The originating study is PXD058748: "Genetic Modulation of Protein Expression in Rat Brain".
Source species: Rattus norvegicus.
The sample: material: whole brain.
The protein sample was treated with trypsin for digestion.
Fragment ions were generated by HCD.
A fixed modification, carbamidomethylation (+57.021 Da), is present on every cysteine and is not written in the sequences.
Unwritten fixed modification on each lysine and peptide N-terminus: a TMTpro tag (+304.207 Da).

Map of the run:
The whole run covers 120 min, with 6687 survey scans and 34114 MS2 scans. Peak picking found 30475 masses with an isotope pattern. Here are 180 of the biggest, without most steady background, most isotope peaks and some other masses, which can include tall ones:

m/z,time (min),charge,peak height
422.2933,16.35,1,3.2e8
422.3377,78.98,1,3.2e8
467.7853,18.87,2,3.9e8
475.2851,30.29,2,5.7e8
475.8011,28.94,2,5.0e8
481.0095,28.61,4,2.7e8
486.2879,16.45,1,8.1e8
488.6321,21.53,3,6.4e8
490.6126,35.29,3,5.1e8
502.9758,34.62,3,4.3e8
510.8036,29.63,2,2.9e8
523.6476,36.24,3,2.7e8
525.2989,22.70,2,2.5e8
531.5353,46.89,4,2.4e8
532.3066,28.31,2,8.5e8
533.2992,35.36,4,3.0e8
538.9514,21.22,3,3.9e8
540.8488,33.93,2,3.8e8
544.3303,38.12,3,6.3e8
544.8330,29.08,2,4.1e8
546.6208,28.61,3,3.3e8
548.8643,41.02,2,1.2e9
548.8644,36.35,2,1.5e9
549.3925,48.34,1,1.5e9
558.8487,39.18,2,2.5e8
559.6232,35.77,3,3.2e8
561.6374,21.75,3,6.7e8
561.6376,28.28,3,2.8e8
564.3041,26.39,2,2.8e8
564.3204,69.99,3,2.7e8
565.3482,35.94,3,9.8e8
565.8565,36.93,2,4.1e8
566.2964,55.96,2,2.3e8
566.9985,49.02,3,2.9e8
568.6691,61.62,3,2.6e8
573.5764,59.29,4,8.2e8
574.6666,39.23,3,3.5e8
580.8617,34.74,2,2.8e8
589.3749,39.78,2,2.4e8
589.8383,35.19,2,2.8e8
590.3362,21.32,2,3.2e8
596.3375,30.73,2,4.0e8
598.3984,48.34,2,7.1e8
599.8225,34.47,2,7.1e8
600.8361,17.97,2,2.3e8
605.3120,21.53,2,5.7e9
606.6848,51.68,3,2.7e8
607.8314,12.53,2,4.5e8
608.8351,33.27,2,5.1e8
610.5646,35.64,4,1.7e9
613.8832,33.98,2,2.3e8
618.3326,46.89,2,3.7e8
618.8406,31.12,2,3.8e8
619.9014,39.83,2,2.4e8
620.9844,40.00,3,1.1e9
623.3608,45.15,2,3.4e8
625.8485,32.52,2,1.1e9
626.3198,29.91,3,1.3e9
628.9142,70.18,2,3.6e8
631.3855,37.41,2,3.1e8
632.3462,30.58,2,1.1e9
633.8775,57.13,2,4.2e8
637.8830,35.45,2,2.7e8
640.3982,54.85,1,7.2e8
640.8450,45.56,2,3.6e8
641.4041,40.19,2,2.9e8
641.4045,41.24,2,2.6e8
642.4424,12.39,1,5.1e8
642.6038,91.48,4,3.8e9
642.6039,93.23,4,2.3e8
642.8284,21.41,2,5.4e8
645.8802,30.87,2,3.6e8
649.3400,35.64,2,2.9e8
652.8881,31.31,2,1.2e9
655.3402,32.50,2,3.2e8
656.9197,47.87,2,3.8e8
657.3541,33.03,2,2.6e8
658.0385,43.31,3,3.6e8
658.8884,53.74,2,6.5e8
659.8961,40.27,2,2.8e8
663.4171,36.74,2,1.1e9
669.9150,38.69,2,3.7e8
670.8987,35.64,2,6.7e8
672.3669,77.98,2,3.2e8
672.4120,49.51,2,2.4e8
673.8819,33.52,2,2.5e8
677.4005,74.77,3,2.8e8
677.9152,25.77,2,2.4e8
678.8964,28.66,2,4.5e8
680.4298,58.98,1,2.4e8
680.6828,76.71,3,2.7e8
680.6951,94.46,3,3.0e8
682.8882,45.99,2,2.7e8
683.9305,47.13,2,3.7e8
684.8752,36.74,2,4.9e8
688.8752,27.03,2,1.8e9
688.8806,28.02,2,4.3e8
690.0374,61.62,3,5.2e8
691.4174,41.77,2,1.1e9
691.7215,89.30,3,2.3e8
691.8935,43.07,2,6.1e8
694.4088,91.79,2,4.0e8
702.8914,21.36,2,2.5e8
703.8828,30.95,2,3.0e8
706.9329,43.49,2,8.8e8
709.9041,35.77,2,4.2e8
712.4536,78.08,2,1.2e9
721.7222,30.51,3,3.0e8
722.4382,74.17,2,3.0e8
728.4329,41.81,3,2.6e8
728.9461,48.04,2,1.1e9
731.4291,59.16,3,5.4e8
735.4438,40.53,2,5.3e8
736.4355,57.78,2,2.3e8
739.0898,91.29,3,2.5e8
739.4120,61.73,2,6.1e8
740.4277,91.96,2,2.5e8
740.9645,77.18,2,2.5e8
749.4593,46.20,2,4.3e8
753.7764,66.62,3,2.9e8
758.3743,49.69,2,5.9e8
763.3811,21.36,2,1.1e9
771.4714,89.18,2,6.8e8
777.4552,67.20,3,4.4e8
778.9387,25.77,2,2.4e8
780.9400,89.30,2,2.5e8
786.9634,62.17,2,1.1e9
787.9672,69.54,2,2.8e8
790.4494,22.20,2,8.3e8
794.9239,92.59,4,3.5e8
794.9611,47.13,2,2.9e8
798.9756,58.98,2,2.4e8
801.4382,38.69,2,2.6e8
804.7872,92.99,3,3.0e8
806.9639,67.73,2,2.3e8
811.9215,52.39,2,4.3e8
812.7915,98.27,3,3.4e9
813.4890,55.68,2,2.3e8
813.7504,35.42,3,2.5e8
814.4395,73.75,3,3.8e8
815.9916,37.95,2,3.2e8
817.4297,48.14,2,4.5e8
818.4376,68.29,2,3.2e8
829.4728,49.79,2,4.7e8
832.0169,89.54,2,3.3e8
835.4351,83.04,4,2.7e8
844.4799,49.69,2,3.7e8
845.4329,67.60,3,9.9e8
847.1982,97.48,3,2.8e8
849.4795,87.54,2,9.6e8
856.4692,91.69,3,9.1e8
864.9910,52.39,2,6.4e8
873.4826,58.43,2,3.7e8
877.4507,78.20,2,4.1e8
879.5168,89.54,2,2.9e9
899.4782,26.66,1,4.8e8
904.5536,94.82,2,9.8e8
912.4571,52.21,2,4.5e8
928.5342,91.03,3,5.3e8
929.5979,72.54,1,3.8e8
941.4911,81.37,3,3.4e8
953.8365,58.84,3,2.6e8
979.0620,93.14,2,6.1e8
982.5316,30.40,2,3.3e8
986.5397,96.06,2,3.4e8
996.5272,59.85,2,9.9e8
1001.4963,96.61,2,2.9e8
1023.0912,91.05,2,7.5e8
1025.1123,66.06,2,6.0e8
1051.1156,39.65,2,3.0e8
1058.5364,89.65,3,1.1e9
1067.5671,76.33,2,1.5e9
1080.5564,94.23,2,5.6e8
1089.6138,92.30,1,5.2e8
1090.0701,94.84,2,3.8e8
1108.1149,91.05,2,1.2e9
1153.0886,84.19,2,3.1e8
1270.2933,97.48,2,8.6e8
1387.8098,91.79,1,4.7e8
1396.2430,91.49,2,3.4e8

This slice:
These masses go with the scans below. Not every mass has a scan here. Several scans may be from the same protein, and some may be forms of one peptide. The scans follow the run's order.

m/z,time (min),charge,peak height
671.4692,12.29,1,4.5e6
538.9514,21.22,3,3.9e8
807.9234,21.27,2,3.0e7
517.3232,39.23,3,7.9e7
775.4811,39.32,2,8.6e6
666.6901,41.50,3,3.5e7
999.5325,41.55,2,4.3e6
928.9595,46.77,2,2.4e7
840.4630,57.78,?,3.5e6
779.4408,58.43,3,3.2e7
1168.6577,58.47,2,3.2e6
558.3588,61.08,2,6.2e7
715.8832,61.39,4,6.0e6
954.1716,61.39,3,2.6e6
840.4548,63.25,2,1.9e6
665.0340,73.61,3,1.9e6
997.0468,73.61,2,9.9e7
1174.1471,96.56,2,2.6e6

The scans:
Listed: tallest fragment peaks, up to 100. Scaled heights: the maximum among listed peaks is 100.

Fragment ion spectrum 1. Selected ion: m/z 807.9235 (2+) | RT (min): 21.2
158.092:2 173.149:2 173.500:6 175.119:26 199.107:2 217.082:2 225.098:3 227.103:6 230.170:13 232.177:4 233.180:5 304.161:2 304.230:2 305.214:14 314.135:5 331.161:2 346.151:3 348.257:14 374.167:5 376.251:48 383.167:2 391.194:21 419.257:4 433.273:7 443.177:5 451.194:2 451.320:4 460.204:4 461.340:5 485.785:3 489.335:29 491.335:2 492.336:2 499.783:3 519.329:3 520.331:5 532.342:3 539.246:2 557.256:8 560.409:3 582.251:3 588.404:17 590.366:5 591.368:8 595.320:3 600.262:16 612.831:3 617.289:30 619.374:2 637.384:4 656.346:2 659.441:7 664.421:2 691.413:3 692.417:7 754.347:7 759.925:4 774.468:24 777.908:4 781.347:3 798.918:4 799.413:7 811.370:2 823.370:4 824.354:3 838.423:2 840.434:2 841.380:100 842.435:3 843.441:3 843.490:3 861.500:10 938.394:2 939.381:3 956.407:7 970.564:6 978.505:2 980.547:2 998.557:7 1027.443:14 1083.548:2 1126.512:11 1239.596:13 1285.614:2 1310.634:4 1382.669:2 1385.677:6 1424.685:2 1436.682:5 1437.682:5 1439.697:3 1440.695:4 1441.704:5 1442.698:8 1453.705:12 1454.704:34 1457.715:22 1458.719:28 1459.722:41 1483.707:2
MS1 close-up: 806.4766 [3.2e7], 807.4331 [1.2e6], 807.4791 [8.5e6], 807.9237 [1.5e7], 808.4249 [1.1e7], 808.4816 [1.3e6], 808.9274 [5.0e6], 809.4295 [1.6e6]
Interpreted peaks:
175.119: y1+ +R
304.161: y2+ +E
391.194: y3+ +S
617.289: y5+ +PE
754.347: y6+ +H
841.380: y7+ +S
956.407: y8+ +D
1027.443: y9+ +A
1126.512: y10+ +V
1239.596: y11+ +L
376.251: b1+ +A
489.335: b2+ +L
588.404: b3+ +V
659.441: b4+ +A
774.468: b5+ +D
861.500: b6+ +S
998.557: b7+ +H
499.783: b7++
612.831: b9++ +PE
656.346: b10++ +S
158.092: y1-NH3+
374.167: y3-NH3+
600.262: y5-NH3+
823.370: y7-H2O+
824.354: y7-NH3+
938.394: y8-H2O+
939.381: y8-NH3+
843.490: b6-H2O+
980.547: b7-H2O+
348.257: a1+
461.340: a2+
560.409: a3+
970.564: a7+
798.918: precursor-H2O++
799.413: precursor-NH3++
199.107: int. PE-CO
217.082: int. ES
225.098: int. SH
227.103: int. PE
314.135: int. PES
443.177: int. PESE
451.194: int. SHPE
305.214: intact tag
Best match: ALVADSHPESER
Probability correct: 99%
Protein: Spectrin beta chain (Sptbn1, A6JQC5)

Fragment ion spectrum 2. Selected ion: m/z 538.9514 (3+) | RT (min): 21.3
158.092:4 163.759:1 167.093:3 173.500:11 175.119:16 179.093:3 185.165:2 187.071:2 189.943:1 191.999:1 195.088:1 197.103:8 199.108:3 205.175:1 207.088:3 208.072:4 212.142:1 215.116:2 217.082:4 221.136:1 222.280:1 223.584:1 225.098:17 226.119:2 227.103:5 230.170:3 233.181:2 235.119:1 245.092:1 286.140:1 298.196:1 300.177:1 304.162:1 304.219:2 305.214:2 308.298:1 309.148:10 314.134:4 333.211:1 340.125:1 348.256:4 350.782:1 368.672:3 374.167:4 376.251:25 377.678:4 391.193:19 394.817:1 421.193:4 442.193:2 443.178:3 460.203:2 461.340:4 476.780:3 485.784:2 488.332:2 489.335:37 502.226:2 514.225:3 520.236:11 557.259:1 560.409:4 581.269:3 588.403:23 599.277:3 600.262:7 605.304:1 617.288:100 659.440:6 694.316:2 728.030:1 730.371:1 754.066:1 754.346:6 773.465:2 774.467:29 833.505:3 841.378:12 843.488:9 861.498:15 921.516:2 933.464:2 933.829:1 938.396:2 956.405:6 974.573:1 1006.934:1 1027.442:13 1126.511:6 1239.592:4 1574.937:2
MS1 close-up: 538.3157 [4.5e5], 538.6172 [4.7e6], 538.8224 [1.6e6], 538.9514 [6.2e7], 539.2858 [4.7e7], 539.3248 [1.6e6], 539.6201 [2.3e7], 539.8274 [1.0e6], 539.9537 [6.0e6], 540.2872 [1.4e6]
Same neutral mass as scan 1, at another charge and at about the same time. Recurring here: that scan's y3+, y5+, y6+, y7+, y8+, y9+, y10+ and y11+.
Interpreted peaks:
175.119: y1+ +R
304.162: y2+ +E
391.193: y3+ +S
520.236: y4+ +E
617.288: y5+ +P
309.148: y5++
754.346: y6+ +H
377.678: y6++
841.378: y7+ +S
421.193: y7++
956.405: y8+ +D
1027.442: y9+ +A
514.225: y9++
1126.511: y10+ +V
1239.592: y11+ +L
376.251: b1+ +A
489.335: b2+ +L
588.403: b3+ +V
659.440: b4+ +A
774.467: b5+ +D
861.498: b6+ +S
158.092: y1-NH3+
374.167: y3-NH3+
502.226: y4-H2O+
599.277: y5-H2O+
600.262: y5-NH3+
368.672: y6-H2O++
938.396: y8-H2O+
843.488: b6-H2O+
348.256: a1+
461.340: a2+
560.409: a3+
833.505: a6+
187.071: int. AD
197.103: int. SH-CO
199.108: int. PE-CO
207.088: int. SH-H2O
217.082: int. ES
225.098: int. SH
227.103: int. PE
235.119: int. HP
286.140: int. VAD
314.134: int. PES
340.125: int. DSH
443.178: int. PESE
305.214: intact tag
Best match: ALVADSHPESER
Probability correct: 99%
Protein: Spectrin beta chain (Sptbn1, A6JQC5)

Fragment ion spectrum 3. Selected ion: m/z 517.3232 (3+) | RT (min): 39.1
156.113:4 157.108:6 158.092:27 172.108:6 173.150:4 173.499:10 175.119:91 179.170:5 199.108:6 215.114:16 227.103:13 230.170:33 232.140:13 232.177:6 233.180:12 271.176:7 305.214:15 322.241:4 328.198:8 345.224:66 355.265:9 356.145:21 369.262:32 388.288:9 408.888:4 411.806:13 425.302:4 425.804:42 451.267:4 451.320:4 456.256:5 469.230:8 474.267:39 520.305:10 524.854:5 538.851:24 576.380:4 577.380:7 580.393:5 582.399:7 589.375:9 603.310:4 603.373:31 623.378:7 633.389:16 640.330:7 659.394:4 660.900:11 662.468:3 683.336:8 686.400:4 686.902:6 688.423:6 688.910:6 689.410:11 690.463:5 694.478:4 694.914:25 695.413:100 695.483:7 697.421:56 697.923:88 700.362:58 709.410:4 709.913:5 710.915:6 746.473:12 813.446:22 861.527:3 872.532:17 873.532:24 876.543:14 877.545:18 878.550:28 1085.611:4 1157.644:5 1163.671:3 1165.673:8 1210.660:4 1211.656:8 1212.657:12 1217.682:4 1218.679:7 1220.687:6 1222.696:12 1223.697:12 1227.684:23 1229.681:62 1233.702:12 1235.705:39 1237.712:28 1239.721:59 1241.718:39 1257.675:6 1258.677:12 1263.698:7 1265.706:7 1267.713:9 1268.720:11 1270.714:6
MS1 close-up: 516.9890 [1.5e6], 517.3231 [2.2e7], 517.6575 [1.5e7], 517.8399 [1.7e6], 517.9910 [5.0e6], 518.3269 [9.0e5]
Interpreted peaks:
175.119: y1+ +R
232.140: y2+ +G
345.224: y3+ +L
474.267: y4+ +E
603.310: y5+ +E
700.362: y6+ +P
813.446: y7+ +L
369.262: b1++ +K
425.804: b2++ +L
538.851: b4++ +PE
603.373: b5++ +E
688.423: b7++ +LG
157.108: y1-H2O+
158.092: y1-NH3+
215.114: y2-NH3+
328.198: y3-NH3+
456.256: y4-H2O+
683.336: y6-NH3+
356.145: int. PEE
469.230: int. LPEE
305.214: intact tag
Best match: KLPEELGR
Probability correct: 99%
Protein: Spectrin beta chain (Sptbn1, A6JQC5)

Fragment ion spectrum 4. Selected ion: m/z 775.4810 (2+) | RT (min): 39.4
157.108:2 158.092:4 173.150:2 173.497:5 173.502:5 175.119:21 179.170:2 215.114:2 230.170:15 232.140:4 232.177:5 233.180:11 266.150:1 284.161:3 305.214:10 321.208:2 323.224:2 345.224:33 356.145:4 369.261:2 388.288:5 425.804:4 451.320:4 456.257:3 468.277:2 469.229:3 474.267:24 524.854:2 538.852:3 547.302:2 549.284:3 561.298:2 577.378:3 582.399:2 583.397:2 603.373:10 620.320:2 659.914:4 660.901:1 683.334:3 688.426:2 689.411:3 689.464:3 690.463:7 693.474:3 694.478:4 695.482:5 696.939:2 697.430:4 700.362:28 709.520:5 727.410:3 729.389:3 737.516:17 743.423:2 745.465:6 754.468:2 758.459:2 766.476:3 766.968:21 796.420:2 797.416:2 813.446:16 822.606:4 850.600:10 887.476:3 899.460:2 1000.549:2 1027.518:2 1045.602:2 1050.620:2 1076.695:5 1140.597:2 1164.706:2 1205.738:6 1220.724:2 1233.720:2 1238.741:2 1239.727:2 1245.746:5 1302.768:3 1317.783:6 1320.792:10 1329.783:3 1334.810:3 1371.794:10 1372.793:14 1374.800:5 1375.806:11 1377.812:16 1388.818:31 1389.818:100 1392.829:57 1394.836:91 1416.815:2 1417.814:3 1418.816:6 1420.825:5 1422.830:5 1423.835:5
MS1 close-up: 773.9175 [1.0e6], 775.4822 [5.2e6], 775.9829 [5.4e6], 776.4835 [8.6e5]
Same neutral mass as scan 3, in a different charge state and at about the same time. Recurring here: that scan's b5++, b7++, y1+, y2+, y3+, y4+, y6+ and y7+.
Interpreted peaks:
175.119: y1+ +R
232.140: y2+ +G
345.224: y3+ +L
474.267: y4+ +E
700.362: y6+ +PE
813.446: y7+ +L
737.516: b1+ +K
850.600: b2+ +L
1076.695: b4+ +PE
538.852: b4++
1205.738: b5+ +E
603.373: b5++
659.914: b6++ +L
688.426: b7++ +G
157.108: y1-H2O+
158.092: y1-NH3+
215.114: y2-NH3+
456.257: y4-H2O+
683.334: y6-NH3+
796.420: y7-NH3+
709.520: a1+
822.606: a2+
766.476: precursor-H2O++
766.968: precursor-NH3++
356.145: int. PEE
469.229: int. LPEE
305.214: intact tag
Best match: KLPEELGR
Probability correct: 99%
Protein: Spectrin beta chain (Sptbn1, A6JQC5)

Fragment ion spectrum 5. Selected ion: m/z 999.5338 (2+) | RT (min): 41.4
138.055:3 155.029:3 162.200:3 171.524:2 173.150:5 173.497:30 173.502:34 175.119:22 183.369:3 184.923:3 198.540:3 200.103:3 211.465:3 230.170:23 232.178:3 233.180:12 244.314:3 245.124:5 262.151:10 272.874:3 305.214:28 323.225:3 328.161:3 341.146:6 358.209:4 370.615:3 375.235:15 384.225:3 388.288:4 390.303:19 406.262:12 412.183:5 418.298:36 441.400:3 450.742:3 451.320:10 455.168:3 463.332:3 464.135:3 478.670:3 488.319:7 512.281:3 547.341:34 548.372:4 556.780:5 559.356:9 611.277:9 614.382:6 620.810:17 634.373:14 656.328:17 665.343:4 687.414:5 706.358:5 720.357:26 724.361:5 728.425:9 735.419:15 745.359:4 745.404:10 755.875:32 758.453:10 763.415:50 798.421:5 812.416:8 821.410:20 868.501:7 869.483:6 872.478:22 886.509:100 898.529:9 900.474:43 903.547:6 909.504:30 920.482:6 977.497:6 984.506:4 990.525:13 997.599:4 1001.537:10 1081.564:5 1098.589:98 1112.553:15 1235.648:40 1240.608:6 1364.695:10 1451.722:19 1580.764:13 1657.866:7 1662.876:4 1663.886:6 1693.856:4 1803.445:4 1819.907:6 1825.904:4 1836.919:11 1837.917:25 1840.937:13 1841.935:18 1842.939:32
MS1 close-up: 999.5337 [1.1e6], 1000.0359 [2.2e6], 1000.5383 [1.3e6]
Interpreted peaks:
175.119: y1+ +R
262.151: y2+ +S
375.235: y3+ +L
488.319: y4+ +I
559.356: y5+ +A
687.414: y6+ +Q
758.453: y7+ +A
886.509: y8+ +Q
1001.537: y9+ +D
1098.589: y10+ +P
1235.648: y11+ +H
1364.695: y12+ +E
1451.722: y13+ +S
1580.764: y14+ +E
418.298: b1+ +L
547.341: b2+ +E
634.373: b3+ +S
763.415: b4+ +E
900.474: b5+ +H
1112.553: b7+ +PD
556.780: b7++
1240.608: b8+ +Q
620.810: b8++
656.328: b9++ +A
720.357: b10++ +Q
755.875: b11++ +A
812.416: b12++ +I
245.124: y2-NH3+
358.209: y3-NH3+
868.501: y8-H2O+
869.483: y8-NH3+
984.506: y9-NH3+
1081.564: y10-NH3+
745.404: b4-H2O+
390.303: a1+
735.419: a4+
872.478: a5+
990.525: precursor-H2O++
200.103: int. QA
328.161: int. QAQ
341.146: int. PDQ
384.225: int. AQAI
412.183: int. PDQA
611.277: int. PDQAQA
305.214: intact tag
Best match: LESEHPDQAQAILSR
Probability correct: 99%
Protein: Spectrin beta chain (Sptbn1, A6JQC5)

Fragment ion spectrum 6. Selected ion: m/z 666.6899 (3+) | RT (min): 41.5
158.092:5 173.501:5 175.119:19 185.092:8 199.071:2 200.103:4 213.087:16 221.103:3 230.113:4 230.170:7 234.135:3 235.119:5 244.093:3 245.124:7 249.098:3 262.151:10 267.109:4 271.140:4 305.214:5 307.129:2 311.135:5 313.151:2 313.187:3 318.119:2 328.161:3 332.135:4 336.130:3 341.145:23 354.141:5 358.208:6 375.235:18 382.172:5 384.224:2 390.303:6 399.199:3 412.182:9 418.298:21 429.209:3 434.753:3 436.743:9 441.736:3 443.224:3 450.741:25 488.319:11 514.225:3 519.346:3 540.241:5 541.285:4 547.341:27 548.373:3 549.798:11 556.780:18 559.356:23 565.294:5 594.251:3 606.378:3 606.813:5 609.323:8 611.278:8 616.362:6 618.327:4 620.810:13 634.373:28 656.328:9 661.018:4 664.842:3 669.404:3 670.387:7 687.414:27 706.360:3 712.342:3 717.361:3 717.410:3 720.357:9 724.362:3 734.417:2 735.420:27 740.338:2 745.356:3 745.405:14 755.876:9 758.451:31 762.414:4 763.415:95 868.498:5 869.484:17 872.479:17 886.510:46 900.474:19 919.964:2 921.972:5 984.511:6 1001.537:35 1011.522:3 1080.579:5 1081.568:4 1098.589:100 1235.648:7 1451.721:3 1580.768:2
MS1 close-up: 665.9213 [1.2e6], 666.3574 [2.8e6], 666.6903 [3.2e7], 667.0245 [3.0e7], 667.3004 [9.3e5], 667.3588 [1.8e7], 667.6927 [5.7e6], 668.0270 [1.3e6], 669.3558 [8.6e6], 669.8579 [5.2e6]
Same neutral mass as scan 5, in a different charge state and at about the same time. The peaks in common include scan 5's y6+, y7+, y8+, y9+, y10+, y11+, y13+ and y14+.
Interpreted peaks:
175.119: y1+ +R
262.151: y2+ +S
375.235: y3+ +L
488.319: y4+ +I
559.356: y5+ +A
687.414: y6+ +Q
758.451: y7+ +A
886.510: y8+ +Q
1001.537: y9+ +D
1098.589: y10+ +P
549.798: y10++
1235.648: y11+ +H
618.327: y11++
1451.721: y13+ +SE
1580.768: y14+ +E
418.298: b1+ +L
547.341: b2+ +E
634.373: b3+ +S
763.415: b4+ +E
900.474: b5+ +H
450.741: b5++
556.780: b7++ +PD
620.810: b8++ +Q
656.328: b9++ +A
720.357: b10++ +Q
755.876: b11++ +A
158.092: y1-NH3+
245.124: y2-NH3+
358.208: y3-NH3+
669.404: y6-H2O+
670.387: y6-NH3+
868.498: y8-H2O+
869.484: y8-NH3+
434.753: y8-H2O++
984.511: y9-NH3+
1080.579: y10-H2O+
1081.568: y10-NH3+
541.285: y10-NH3++
609.323: y11-H2O++
717.361: y13-H2O++
616.362: b3-H2O+
745.405: b4-H2O+
441.736: b5-H2O++
390.303: a1+
519.346: a2+
606.378: a3+
735.420: a4+
872.479: a5+
661.018: precursor-NH3+++
185.092: int. PD-CO
200.103: int. QA
213.087: int. PD
235.119: int. HP
244.093: int. DQ
249.098: int. EH-H2O
267.109: int. EH
271.140: int. AQA
313.187: int. QAI
328.161: int. QAQ
336.130: int. SEH-H2O
341.145: int. PDQ
354.141: int. SEH
384.224: int. AQAI
399.199: int. QAQA
412.182: int. PDQA
540.241: int. PDQAQ
611.278: int. PDQAQA
305.214: intact tag
Best match: LESEHPDQAQAILSR
Probability correct: 99%
Protein: Spectrin beta chain (Sptbn1, A6JQC5)

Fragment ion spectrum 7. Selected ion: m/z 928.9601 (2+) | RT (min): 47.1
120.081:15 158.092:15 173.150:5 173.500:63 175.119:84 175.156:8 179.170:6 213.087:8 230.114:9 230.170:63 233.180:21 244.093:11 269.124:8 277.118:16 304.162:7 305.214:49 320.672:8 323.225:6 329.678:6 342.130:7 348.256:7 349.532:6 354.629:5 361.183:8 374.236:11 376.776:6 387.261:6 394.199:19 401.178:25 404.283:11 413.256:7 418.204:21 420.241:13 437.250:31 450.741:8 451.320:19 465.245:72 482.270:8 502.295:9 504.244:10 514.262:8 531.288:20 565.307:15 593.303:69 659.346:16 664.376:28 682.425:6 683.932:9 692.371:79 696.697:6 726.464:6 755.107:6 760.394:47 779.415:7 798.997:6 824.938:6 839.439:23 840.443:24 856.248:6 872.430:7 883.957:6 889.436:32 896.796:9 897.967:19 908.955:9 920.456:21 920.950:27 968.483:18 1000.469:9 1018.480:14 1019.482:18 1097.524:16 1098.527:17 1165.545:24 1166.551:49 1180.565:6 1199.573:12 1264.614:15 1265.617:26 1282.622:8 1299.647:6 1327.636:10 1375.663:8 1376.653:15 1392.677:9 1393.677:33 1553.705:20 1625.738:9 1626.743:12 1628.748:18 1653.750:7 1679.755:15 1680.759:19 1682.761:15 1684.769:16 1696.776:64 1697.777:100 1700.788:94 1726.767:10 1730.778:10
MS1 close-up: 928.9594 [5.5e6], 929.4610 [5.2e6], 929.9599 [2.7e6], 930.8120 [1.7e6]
Interpreted peaks:
175.119: y1+ +R
304.162: y2+ +E
361.183: y3+ +G
418.204: y4+ +G
531.288: y5+ +I
659.346: y6+ +Q
760.394: y7+ +T
889.436: y8+ +E
1018.480: y9+ +E
1165.545: y10+ +F
1264.614: y11+ +V
1392.677: y12+ +Q
465.245: b1+ +C
593.303: b2+ +Q
692.371: b3+ +V
839.439: b4+ +F
968.483: b5+ +E
1097.524: b6+ +E
158.092: y1-NH3+
401.178: y4-NH3+
514.262: y5-NH3+
1000.469: y9-H2O+
1180.565: b7-H2O+
437.250: a1+
565.307: a2+
664.376: a3+
244.093: int. GGE
504.244: int. QVFE
120.081: Imm-F
305.214: intact tag
840.443: b4+ iso1
1098.527: b6+ iso1
Best match: CQVFEETQIGGER
Probability correct: 99%
Protein: T-complex protein 1 subunit eta (Cct7, A0A8I6AR12)

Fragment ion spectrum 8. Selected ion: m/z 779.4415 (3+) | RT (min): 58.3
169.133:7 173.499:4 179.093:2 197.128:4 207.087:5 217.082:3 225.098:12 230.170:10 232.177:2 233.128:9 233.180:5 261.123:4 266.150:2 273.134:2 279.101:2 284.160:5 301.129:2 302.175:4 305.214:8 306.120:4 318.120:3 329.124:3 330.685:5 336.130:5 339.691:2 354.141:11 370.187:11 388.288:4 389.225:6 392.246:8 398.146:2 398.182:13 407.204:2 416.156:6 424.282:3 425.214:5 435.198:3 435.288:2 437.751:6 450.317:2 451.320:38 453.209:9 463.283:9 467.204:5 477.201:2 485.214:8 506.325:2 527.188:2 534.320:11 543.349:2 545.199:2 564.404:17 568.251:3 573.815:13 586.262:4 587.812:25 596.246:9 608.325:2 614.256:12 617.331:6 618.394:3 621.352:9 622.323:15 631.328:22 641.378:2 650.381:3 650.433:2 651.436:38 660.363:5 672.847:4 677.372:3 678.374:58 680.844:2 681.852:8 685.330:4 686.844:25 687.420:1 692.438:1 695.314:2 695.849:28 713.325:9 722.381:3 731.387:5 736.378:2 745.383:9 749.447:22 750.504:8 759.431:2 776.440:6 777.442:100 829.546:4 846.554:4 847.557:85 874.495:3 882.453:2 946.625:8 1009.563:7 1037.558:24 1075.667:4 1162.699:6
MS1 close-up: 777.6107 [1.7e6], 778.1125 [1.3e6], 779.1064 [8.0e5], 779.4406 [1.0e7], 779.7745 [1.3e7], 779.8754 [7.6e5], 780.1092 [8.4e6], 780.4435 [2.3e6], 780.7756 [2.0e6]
Interpreted peaks:
451.320: y1+ +K
564.404: y2+ +L
651.436: y3+ +S
750.504: y4+ +V
847.557: y5+ +P
424.282: y5++
946.625: y6+ +V
1075.667: y7+ +E
1162.699: y8+ +S
650.381: y9++ +H
392.246: b1+ +S
463.283: b2+ +A
534.320: b3+ +A
621.352: b4+ +S
678.374: b5+ +G
777.442: b6+ +V
874.495: b7+ +P
1037.558: b8+ +Y
587.812: b9++ +H
631.328: b10++ +S
695.849: b11++ +E
745.383: b12++ +V
829.546: y5-H2O+
641.378: y9-H2O++
660.363: b5-H2O+
759.431: b6-H2O+
622.323: b10-H2O++
686.844: b11-H2O++
736.378: b12-H2O++
435.288: a2+
506.325: a3+
749.447: a6+
1009.563: a8+
169.133: int. VP-CO
197.128: int. VP
207.087: int. HS-H2O
217.082: int. SE
225.098: int. HS
233.128: int. PY-CO
261.123: int. PY
266.150: int. PVS-H2O
273.134: int. YH-CO
284.160: int. PVS
301.129: int. YH
336.130: int. HSE-H2O
354.141: int. HSE
398.182: int. PYH
453.209: int. HSEV
485.214: int. PYHS
614.256: int. PYHSE
713.325: int. PYHSEV
305.214: intact tag
Best match: SAASGVPYHSEVPVSLK
Probability correct: 99%
Protein: Spectrin beta chain (Sptbn1, A6JQC5)

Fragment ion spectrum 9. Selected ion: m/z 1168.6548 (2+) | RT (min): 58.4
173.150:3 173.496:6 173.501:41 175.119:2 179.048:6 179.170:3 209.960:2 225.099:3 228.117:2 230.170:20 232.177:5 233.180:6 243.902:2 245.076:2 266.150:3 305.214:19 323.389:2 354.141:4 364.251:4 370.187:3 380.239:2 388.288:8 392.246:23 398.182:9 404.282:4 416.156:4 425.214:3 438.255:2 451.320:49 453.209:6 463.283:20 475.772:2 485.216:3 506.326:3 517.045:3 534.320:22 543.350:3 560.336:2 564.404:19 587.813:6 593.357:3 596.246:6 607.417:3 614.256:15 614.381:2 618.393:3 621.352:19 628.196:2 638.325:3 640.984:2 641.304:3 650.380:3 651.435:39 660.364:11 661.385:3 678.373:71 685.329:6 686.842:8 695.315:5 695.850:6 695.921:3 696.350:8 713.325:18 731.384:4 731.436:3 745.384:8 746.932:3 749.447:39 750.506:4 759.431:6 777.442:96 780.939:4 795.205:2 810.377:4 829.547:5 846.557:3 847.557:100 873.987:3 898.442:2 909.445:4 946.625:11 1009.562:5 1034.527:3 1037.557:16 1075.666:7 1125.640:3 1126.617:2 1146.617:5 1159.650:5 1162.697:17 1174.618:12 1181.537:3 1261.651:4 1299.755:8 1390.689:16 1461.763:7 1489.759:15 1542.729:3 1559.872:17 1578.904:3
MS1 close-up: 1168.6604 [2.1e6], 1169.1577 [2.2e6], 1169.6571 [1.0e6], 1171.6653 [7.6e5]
The same neutral mass as scan 8, at another charge and at about the same time. The peaks in common include scan 8's y2+, y3+, y4+, y5+, y6+, y7+, y8+ and y9++.
Interpreted peaks:
451.320: y1+ +K
564.404: y2+ +L
651.435: y3+ +S
750.506: y4+ +V
847.557: y5+ +P
946.625: y6+ +V
1075.666: y7+ +E
1162.697: y8+ +S
1299.755: y9+ +H
650.380: y9++
1559.872: y11+ +PY
392.246: b1+ +S
463.283: b2+ +A
534.320: b3+ +A
621.352: b4+ +S
678.373: b5+ +G
777.442: b6+ +V
1037.557: b8+ +PY
1174.618: b9+ +H
587.813: b9++
1261.651: b10+ +S
1390.689: b11+ +E
695.850: b11++
1489.759: b12+ +V
745.384: b12++
829.547: y5-H2O+
660.364: b5-H2O+
759.431: b6-H2O+
686.842: b11-H2O++
364.251: a1+
506.326: a3+
593.357: a4+
749.447: a6+
1009.562: a8+
1146.617: a9+
1461.763: a12+
1159.650: precursor-H2O++
225.099: int. HS
354.141: int. HSE
398.182: int. PYH
453.209: int. HSEV
485.216: int. PYHS
614.256: int. PYHSE
713.325: int. PYHSEV
305.214: intact tag
696.350: b11++ iso1
Best match: SAASGVPYHSEVPVSLK
Probability correct: 99%
Protein: Spectrin beta chain (Sptbn1, A6JQC5)

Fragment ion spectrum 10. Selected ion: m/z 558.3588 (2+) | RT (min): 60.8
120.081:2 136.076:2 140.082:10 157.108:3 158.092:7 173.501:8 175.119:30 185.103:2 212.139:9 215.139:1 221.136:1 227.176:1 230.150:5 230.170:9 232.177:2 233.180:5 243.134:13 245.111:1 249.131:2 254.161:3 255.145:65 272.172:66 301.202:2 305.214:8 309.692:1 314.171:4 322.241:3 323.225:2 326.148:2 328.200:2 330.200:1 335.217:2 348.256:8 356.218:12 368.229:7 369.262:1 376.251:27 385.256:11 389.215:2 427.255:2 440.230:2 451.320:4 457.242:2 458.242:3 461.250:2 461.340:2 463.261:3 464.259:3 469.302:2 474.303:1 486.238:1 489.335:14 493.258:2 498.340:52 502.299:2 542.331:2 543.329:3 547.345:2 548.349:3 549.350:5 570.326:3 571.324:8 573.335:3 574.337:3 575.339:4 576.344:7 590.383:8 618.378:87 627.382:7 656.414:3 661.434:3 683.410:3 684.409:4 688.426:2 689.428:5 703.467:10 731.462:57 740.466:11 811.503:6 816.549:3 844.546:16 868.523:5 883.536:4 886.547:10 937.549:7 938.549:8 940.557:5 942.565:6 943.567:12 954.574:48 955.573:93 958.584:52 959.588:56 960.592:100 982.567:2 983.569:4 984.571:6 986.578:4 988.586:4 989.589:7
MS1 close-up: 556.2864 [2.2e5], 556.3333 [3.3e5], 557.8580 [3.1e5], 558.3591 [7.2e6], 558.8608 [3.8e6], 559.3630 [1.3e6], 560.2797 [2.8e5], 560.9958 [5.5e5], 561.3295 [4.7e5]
Interpreted peaks:
175.119: y1+ +R
272.172: y2+ +P
385.256: y3+ +I
498.340: y4+ +I
627.382: y5+ +E
740.466: y6+ +L
376.251: b1+ +A
489.335: b2+ +L
618.378: b3+ +E
731.462: b4+ +I
844.546: b5+ +I
157.108: y1-H2O+
158.092: y1-NH3+
254.161: y2-H2O+
255.145: y2-NH3+
368.229: y3-NH3+
348.256: a1+
461.340: a2+
590.383: a3+
703.467: a4+
816.549: a5+
549.350: precursor-H2O++
215.139: int. LE-CO
227.176: int. II
243.134: int. LE
356.218: int. LEI
469.302: int. LEII
305.214: intact tag
Best match: ALEIIPR
Probability correct: 90%
Protein: T-complex protein 1 subunit eta (Cct7, A0A8I6AR12)

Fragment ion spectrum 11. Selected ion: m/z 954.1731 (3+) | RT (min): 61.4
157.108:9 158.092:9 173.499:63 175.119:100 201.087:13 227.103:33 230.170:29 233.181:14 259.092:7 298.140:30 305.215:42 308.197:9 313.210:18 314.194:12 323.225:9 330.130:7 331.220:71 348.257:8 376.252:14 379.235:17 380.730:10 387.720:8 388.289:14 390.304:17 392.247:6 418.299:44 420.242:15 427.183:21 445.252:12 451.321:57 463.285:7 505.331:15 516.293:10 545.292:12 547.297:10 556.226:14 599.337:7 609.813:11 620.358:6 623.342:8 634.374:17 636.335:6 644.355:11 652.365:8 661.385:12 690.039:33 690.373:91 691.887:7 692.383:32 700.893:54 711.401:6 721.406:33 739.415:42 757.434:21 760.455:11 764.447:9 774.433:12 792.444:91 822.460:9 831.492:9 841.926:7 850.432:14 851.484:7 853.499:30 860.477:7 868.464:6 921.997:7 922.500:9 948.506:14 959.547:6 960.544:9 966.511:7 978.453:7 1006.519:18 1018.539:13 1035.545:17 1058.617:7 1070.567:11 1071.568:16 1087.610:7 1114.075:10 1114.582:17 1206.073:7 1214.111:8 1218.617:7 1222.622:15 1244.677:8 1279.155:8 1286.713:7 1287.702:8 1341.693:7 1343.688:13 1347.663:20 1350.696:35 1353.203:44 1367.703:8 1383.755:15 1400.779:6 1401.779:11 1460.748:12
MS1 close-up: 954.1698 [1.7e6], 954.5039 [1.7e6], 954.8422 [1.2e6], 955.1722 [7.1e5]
Interpreted peaks:
175.119: y1+ +R
331.220: y2+ +R
547.297: y4+ +TD
757.434: y6+ +PI
652.365: y12++
1400.779: y13+ +P
700.893: y13++
921.997: y17++
1070.567: y20++ +APE
1114.075: y21++ +S
418.299: b1+ +I
505.331: b2+ +S
634.374: b3+ +E
721.406: b4+ +S
792.444: b5+ +A
1018.539: b7+ +PE
1218.617: b9+ +AE
1347.663: b10+ +E
1460.748: b11+ +L
157.108: y1-H2O+
158.092: y1-NH3+
313.210: y2-H2O+
314.194: y2-NH3+
739.415: y6-H2O+
868.464: y8-NH3+
1383.755: y13-NH3+
691.887: y13-H2O++
692.383: y13-NH3++
774.433: b5-H2O+
1071.568: b8-H2O+
390.304: a1+
764.447: a5+
948.506: precursor-NH3+++
201.087: int. EA
227.103: int. PE
259.092: int. EE
298.140: int. APE
308.197: int. LPP
330.130: int. EAE
379.235: int. PPIA
427.183: int. PEAE
516.293: int. PPIAH
556.226: int. PEAEE
305.215: intact tag
922.500: y17++ iso1
1114.582: y21++ iso1
1401.779: y13+ iso1
Best match: ISESAPEAEELPPIAHGAPITDRR
Probability correct: 99%
Protein: Protein IMPACT (Impact, Q5GFD9)

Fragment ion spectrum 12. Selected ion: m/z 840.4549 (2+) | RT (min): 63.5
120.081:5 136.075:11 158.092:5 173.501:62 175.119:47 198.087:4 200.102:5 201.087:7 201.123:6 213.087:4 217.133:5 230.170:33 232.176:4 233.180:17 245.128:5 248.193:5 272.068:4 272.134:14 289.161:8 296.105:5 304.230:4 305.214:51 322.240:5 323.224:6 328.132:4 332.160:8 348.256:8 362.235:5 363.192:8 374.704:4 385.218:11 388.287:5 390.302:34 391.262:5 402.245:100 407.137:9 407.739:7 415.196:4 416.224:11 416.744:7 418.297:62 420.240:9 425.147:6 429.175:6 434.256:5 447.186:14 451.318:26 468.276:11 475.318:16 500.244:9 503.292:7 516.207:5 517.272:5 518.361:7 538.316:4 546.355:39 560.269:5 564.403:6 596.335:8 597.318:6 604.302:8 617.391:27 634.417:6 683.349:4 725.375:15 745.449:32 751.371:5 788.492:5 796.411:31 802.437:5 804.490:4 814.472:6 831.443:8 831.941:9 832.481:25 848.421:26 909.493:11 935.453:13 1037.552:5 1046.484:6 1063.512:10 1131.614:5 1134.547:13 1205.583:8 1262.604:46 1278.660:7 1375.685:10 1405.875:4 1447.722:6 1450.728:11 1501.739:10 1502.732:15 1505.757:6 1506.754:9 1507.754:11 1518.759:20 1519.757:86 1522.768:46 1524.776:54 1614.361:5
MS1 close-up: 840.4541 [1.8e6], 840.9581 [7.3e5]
Interpreted peaks:
175.119: y1+ +R
289.161: y2+ +N
402.245: y3+ +L
517.272: y4+ +D
604.302: y5+ +S
751.371: y6+ +F
848.421: y7+ +P
935.453: y8+ +S
1063.512: y9+ +Q
1134.547: y10+ +A
1205.583: y11+ +A
1262.604: y12+ +G
418.297: b1+ +L
475.318: b2+ +G
546.355: b3+ +A
617.391: b4+ +A
745.449: b5+ +Q
832.481: b6+ +S
1278.660: b10+
158.092: y1-NH3+
272.134: y2-NH3+
385.218: y3-NH3+
500.244: y4-NH3+
1046.484: y9-NH3+
814.472: b6-H2O+
390.302: a1+
518.361: a3+
804.490: a6+
831.443: precursor-H2O++
831.941: precursor-NH3++
200.102: int. AQ
217.133: int. PF-CO
245.128: int. PF
332.160: int. SPF
447.186: int. PFSD
560.269: int. PFSDL
120.081: Imm-F
305.214: intact tag
Best match: LGAAQSPFSDLNR
Probability correct: 99%
Protein: Similar to RIKEN cDNA 2010107G23 (Predicted), isoform CRA_a (Fam241b, F7EPJ6)

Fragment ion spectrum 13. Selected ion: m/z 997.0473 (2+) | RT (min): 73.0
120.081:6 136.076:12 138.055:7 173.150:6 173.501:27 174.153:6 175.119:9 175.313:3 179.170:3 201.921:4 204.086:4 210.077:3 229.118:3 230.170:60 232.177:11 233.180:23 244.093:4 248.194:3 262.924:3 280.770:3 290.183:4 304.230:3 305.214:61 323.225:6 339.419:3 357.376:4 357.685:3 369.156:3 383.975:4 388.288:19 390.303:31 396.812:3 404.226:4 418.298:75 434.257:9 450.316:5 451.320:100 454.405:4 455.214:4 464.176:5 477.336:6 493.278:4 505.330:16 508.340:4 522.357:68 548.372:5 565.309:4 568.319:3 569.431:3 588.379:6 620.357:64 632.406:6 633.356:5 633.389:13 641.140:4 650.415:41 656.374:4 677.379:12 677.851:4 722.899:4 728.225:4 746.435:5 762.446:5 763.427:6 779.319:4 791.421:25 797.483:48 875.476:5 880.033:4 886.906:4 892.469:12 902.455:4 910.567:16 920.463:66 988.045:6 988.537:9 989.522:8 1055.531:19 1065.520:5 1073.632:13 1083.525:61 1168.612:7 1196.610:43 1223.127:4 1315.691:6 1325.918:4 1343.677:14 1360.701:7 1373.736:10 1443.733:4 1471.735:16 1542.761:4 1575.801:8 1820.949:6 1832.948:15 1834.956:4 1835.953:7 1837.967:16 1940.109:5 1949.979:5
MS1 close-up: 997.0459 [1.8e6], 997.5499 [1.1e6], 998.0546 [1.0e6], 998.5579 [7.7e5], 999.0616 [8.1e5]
Interpreted peaks:
451.320: y1+ +K
522.357: y2+ +A
650.415: y3+ +Q
797.483: y4+ +F
910.567: y5+ +L
1073.632: y6+ +Y
1373.736: y9+ +GNE
1575.801: y11+ +SD
418.298: b1+ +L
505.330: b2+ +S
620.357: b3+ +D
677.379: b4+ +G
791.421: b5+ +N
920.463: b6+ +E
1083.525: b7+ +Y
1196.610: b8+ +L
1343.677: b9+ +F
1471.735: b10+ +Q
1542.761: b11+ +A
632.406: y3-H2O+
633.389: y3-NH3+
902.455: b6-H2O+
1065.520: b7-H2O+
390.303: a1+
477.336: a2+
763.427: a5+
892.469: a6+
1055.531: a7+
1168.612: a8+
1315.691: a9+
1443.733: a10+
988.045: precursor-H2O++
988.537: precursor-NH3++
244.093: int. NE
464.176: int. GNEY
120.081: Imm-F
136.076: Imm-Y
305.214: intact tag
Best match: LSDGNEYLFQAK
Probability correct: 99%
Protein: Spectrin beta chain (Sptbn1, A6JQC5)

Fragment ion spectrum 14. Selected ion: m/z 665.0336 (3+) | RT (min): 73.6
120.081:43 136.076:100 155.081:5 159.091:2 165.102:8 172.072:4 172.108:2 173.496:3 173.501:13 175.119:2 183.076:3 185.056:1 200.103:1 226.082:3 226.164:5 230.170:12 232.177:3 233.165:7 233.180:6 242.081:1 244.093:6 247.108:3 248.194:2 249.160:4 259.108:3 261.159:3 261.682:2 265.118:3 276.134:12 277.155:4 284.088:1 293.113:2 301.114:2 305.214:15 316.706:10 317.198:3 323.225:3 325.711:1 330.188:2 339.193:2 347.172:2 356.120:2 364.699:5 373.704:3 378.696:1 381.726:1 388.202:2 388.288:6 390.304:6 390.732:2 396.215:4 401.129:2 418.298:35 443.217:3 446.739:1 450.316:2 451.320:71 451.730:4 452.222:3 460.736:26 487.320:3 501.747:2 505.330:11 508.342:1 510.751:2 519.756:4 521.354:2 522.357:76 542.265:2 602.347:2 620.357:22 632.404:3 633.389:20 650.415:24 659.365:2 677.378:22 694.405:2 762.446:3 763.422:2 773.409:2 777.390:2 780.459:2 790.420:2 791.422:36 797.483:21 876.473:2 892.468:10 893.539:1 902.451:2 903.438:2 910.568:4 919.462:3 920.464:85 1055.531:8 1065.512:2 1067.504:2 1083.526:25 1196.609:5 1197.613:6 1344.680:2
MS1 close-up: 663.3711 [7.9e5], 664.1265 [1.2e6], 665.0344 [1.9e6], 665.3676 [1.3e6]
Same neutral mass as scan 13, at another charge. Recurring here: scan 13's b6+, b7+, b8+, y1+, y2+, y3+, y4+ and y5+.
Interpreted peaks:
451.320: y1+ +K
226.164: y1++
522.357: y2+ +A
261.682: y2++
650.415: y3+ +Q
325.711: y3++
797.483: y4+ +F
910.568: y5+ +L
418.298: b1+ +L
505.330: b2+ +S
620.357: b3+ +D
677.378: b4+ +G
791.422: b5+ +N
920.464: b6+ +E
1083.526: b7+ +Y
1196.609: b8+ +L
632.404: y3-H2O+
633.389: y3-NH3+
317.198: y3-NH3++
780.459: y4-NH3+
390.732: y4-NH3++
893.539: y5-NH3+
487.320: b2-H2O+
602.347: b3-H2O+
773.409: b5-H2O+
902.451: b6-H2O+
903.438: b6-NH3+
1065.512: b7-H2O+
390.304: a1+
763.422: a5+
892.468: a6+
1055.531: a7+
659.365: precursor-NH3+++
172.072: int. GN
172.108: int. QA-CO
200.103: int. QA
226.082: int. NE-H2O
233.165: int. LF-CO
244.093: int. NE
249.160: int. YL-CO
261.159: int. LF
265.118: int. EY-CO
276.134: int. FQ
277.155: int. YL
293.113: int. EY
301.114: int. GNE
347.172: int. FQA
120.081: Imm-F
136.076: Imm-Y
305.214: intact tag
1197.613: b8+ iso1
Best match: LSDGNEYLFQAK
Probability correct: 99%
Protein: Spectrin beta chain (Sptbn1, A6JQC5)

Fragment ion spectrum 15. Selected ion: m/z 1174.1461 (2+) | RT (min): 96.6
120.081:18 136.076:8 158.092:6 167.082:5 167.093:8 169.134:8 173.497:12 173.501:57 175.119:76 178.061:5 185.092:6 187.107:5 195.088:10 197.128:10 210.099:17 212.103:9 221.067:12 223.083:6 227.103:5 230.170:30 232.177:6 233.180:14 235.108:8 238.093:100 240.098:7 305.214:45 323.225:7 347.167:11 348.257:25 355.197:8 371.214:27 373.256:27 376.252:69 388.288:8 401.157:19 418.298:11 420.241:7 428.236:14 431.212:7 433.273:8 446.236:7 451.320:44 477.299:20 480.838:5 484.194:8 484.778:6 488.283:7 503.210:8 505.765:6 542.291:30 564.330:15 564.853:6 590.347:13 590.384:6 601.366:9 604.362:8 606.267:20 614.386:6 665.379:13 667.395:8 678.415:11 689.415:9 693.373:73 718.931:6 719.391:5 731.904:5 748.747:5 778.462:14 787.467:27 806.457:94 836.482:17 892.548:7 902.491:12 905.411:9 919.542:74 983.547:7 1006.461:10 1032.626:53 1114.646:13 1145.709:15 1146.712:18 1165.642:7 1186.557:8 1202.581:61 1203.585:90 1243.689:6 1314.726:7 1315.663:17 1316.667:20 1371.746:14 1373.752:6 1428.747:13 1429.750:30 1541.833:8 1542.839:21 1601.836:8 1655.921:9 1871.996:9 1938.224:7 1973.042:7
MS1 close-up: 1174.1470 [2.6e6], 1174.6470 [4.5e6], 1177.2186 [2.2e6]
Interpreted peaks:
175.119: y1+ +R
347.167: y3+ +GD
446.236: y4+ +V
606.267: y5+ +C
905.411: y8+ +GLE
1006.461: y9+ +T
1202.581: y11+ +PV
1315.663: y12+ +L
1428.747: y13+ +L
1541.833: y14+ +I
376.252: b1+ +A
477.299: b2+ +T
564.330: b3+ +S
693.373: b4+ +E
806.457: b5+ +L
919.542: b6+ +I
1032.626: b7+ +L
1145.709: b8+ +L
158.092: y1-NH3+
348.257: a1+
665.379: a4+
778.462: a5+
1165.642: precursor-NH3++
355.197: int. PVTG
431.212: int. TSEL
305.214: intact tag
1146.712: b8+ iso1
1203.585: y11+ iso1
1316.667: y12+ iso1
Best match: ATSELILLPVTGLECVGDR
Probability correct: 99%
Protein: tRNA (34-2'-O)-methyltransferase regulator WDR6 (Wdr6, Q5XFW6)

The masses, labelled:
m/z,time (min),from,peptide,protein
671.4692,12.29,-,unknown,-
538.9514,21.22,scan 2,ALVADSHPESER,Sptbn1
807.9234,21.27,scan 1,ALVADSHPESER,Sptbn1
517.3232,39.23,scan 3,KLPEELGR,Sptbn1
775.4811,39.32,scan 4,KLPEELGR,Sptbn1
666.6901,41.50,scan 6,LESEHPDQAQAILSR,Sptbn1
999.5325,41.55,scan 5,LESEHPDQAQAILSR,Sptbn1
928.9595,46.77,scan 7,CQVFEETQIGGER,Cct7
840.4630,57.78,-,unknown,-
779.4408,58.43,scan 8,SAASGVPYHSEVPVSLK,Sptbn1
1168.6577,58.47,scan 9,SAASGVPYHSEVPVSLK,Sptbn1
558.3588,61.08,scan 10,ALEIIPR,Cct7
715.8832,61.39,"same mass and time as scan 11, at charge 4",ISESAPEAEELPPIAHGAPITDRR,Impact
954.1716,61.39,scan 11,ISESAPEAEELPPIAHGAPITDRR,Impact
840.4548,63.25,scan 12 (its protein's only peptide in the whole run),LGAAQSPFSDLNR,Fam241b (rests on one peptide)
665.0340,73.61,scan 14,LSDGNEYLFQAK,Sptbn1
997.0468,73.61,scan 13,LSDGNEYLFQAK,Sptbn1
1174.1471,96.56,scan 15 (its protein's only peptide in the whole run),ATSELILLPVTGLECVGDR,Wdr6 (rests on one peptide)

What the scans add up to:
- Scans 1, 2, 3, 4, 5, 6, 8, 9, 13 and 14: 5 peptides of Spectrin beta chain (Sptbn1, A6JQC5). These scans cover residues 1022-1036, 1657-1668, 1827-1834, 2241-2257 and 2278-2289 of its 2363 residues.
- Scans 7 and 10: 2 peptides of T-complex protein 1 subunit eta (Cct7, A0A8I6AR12). These scans cover residues 345-357 and 441-447 of its 544 residues.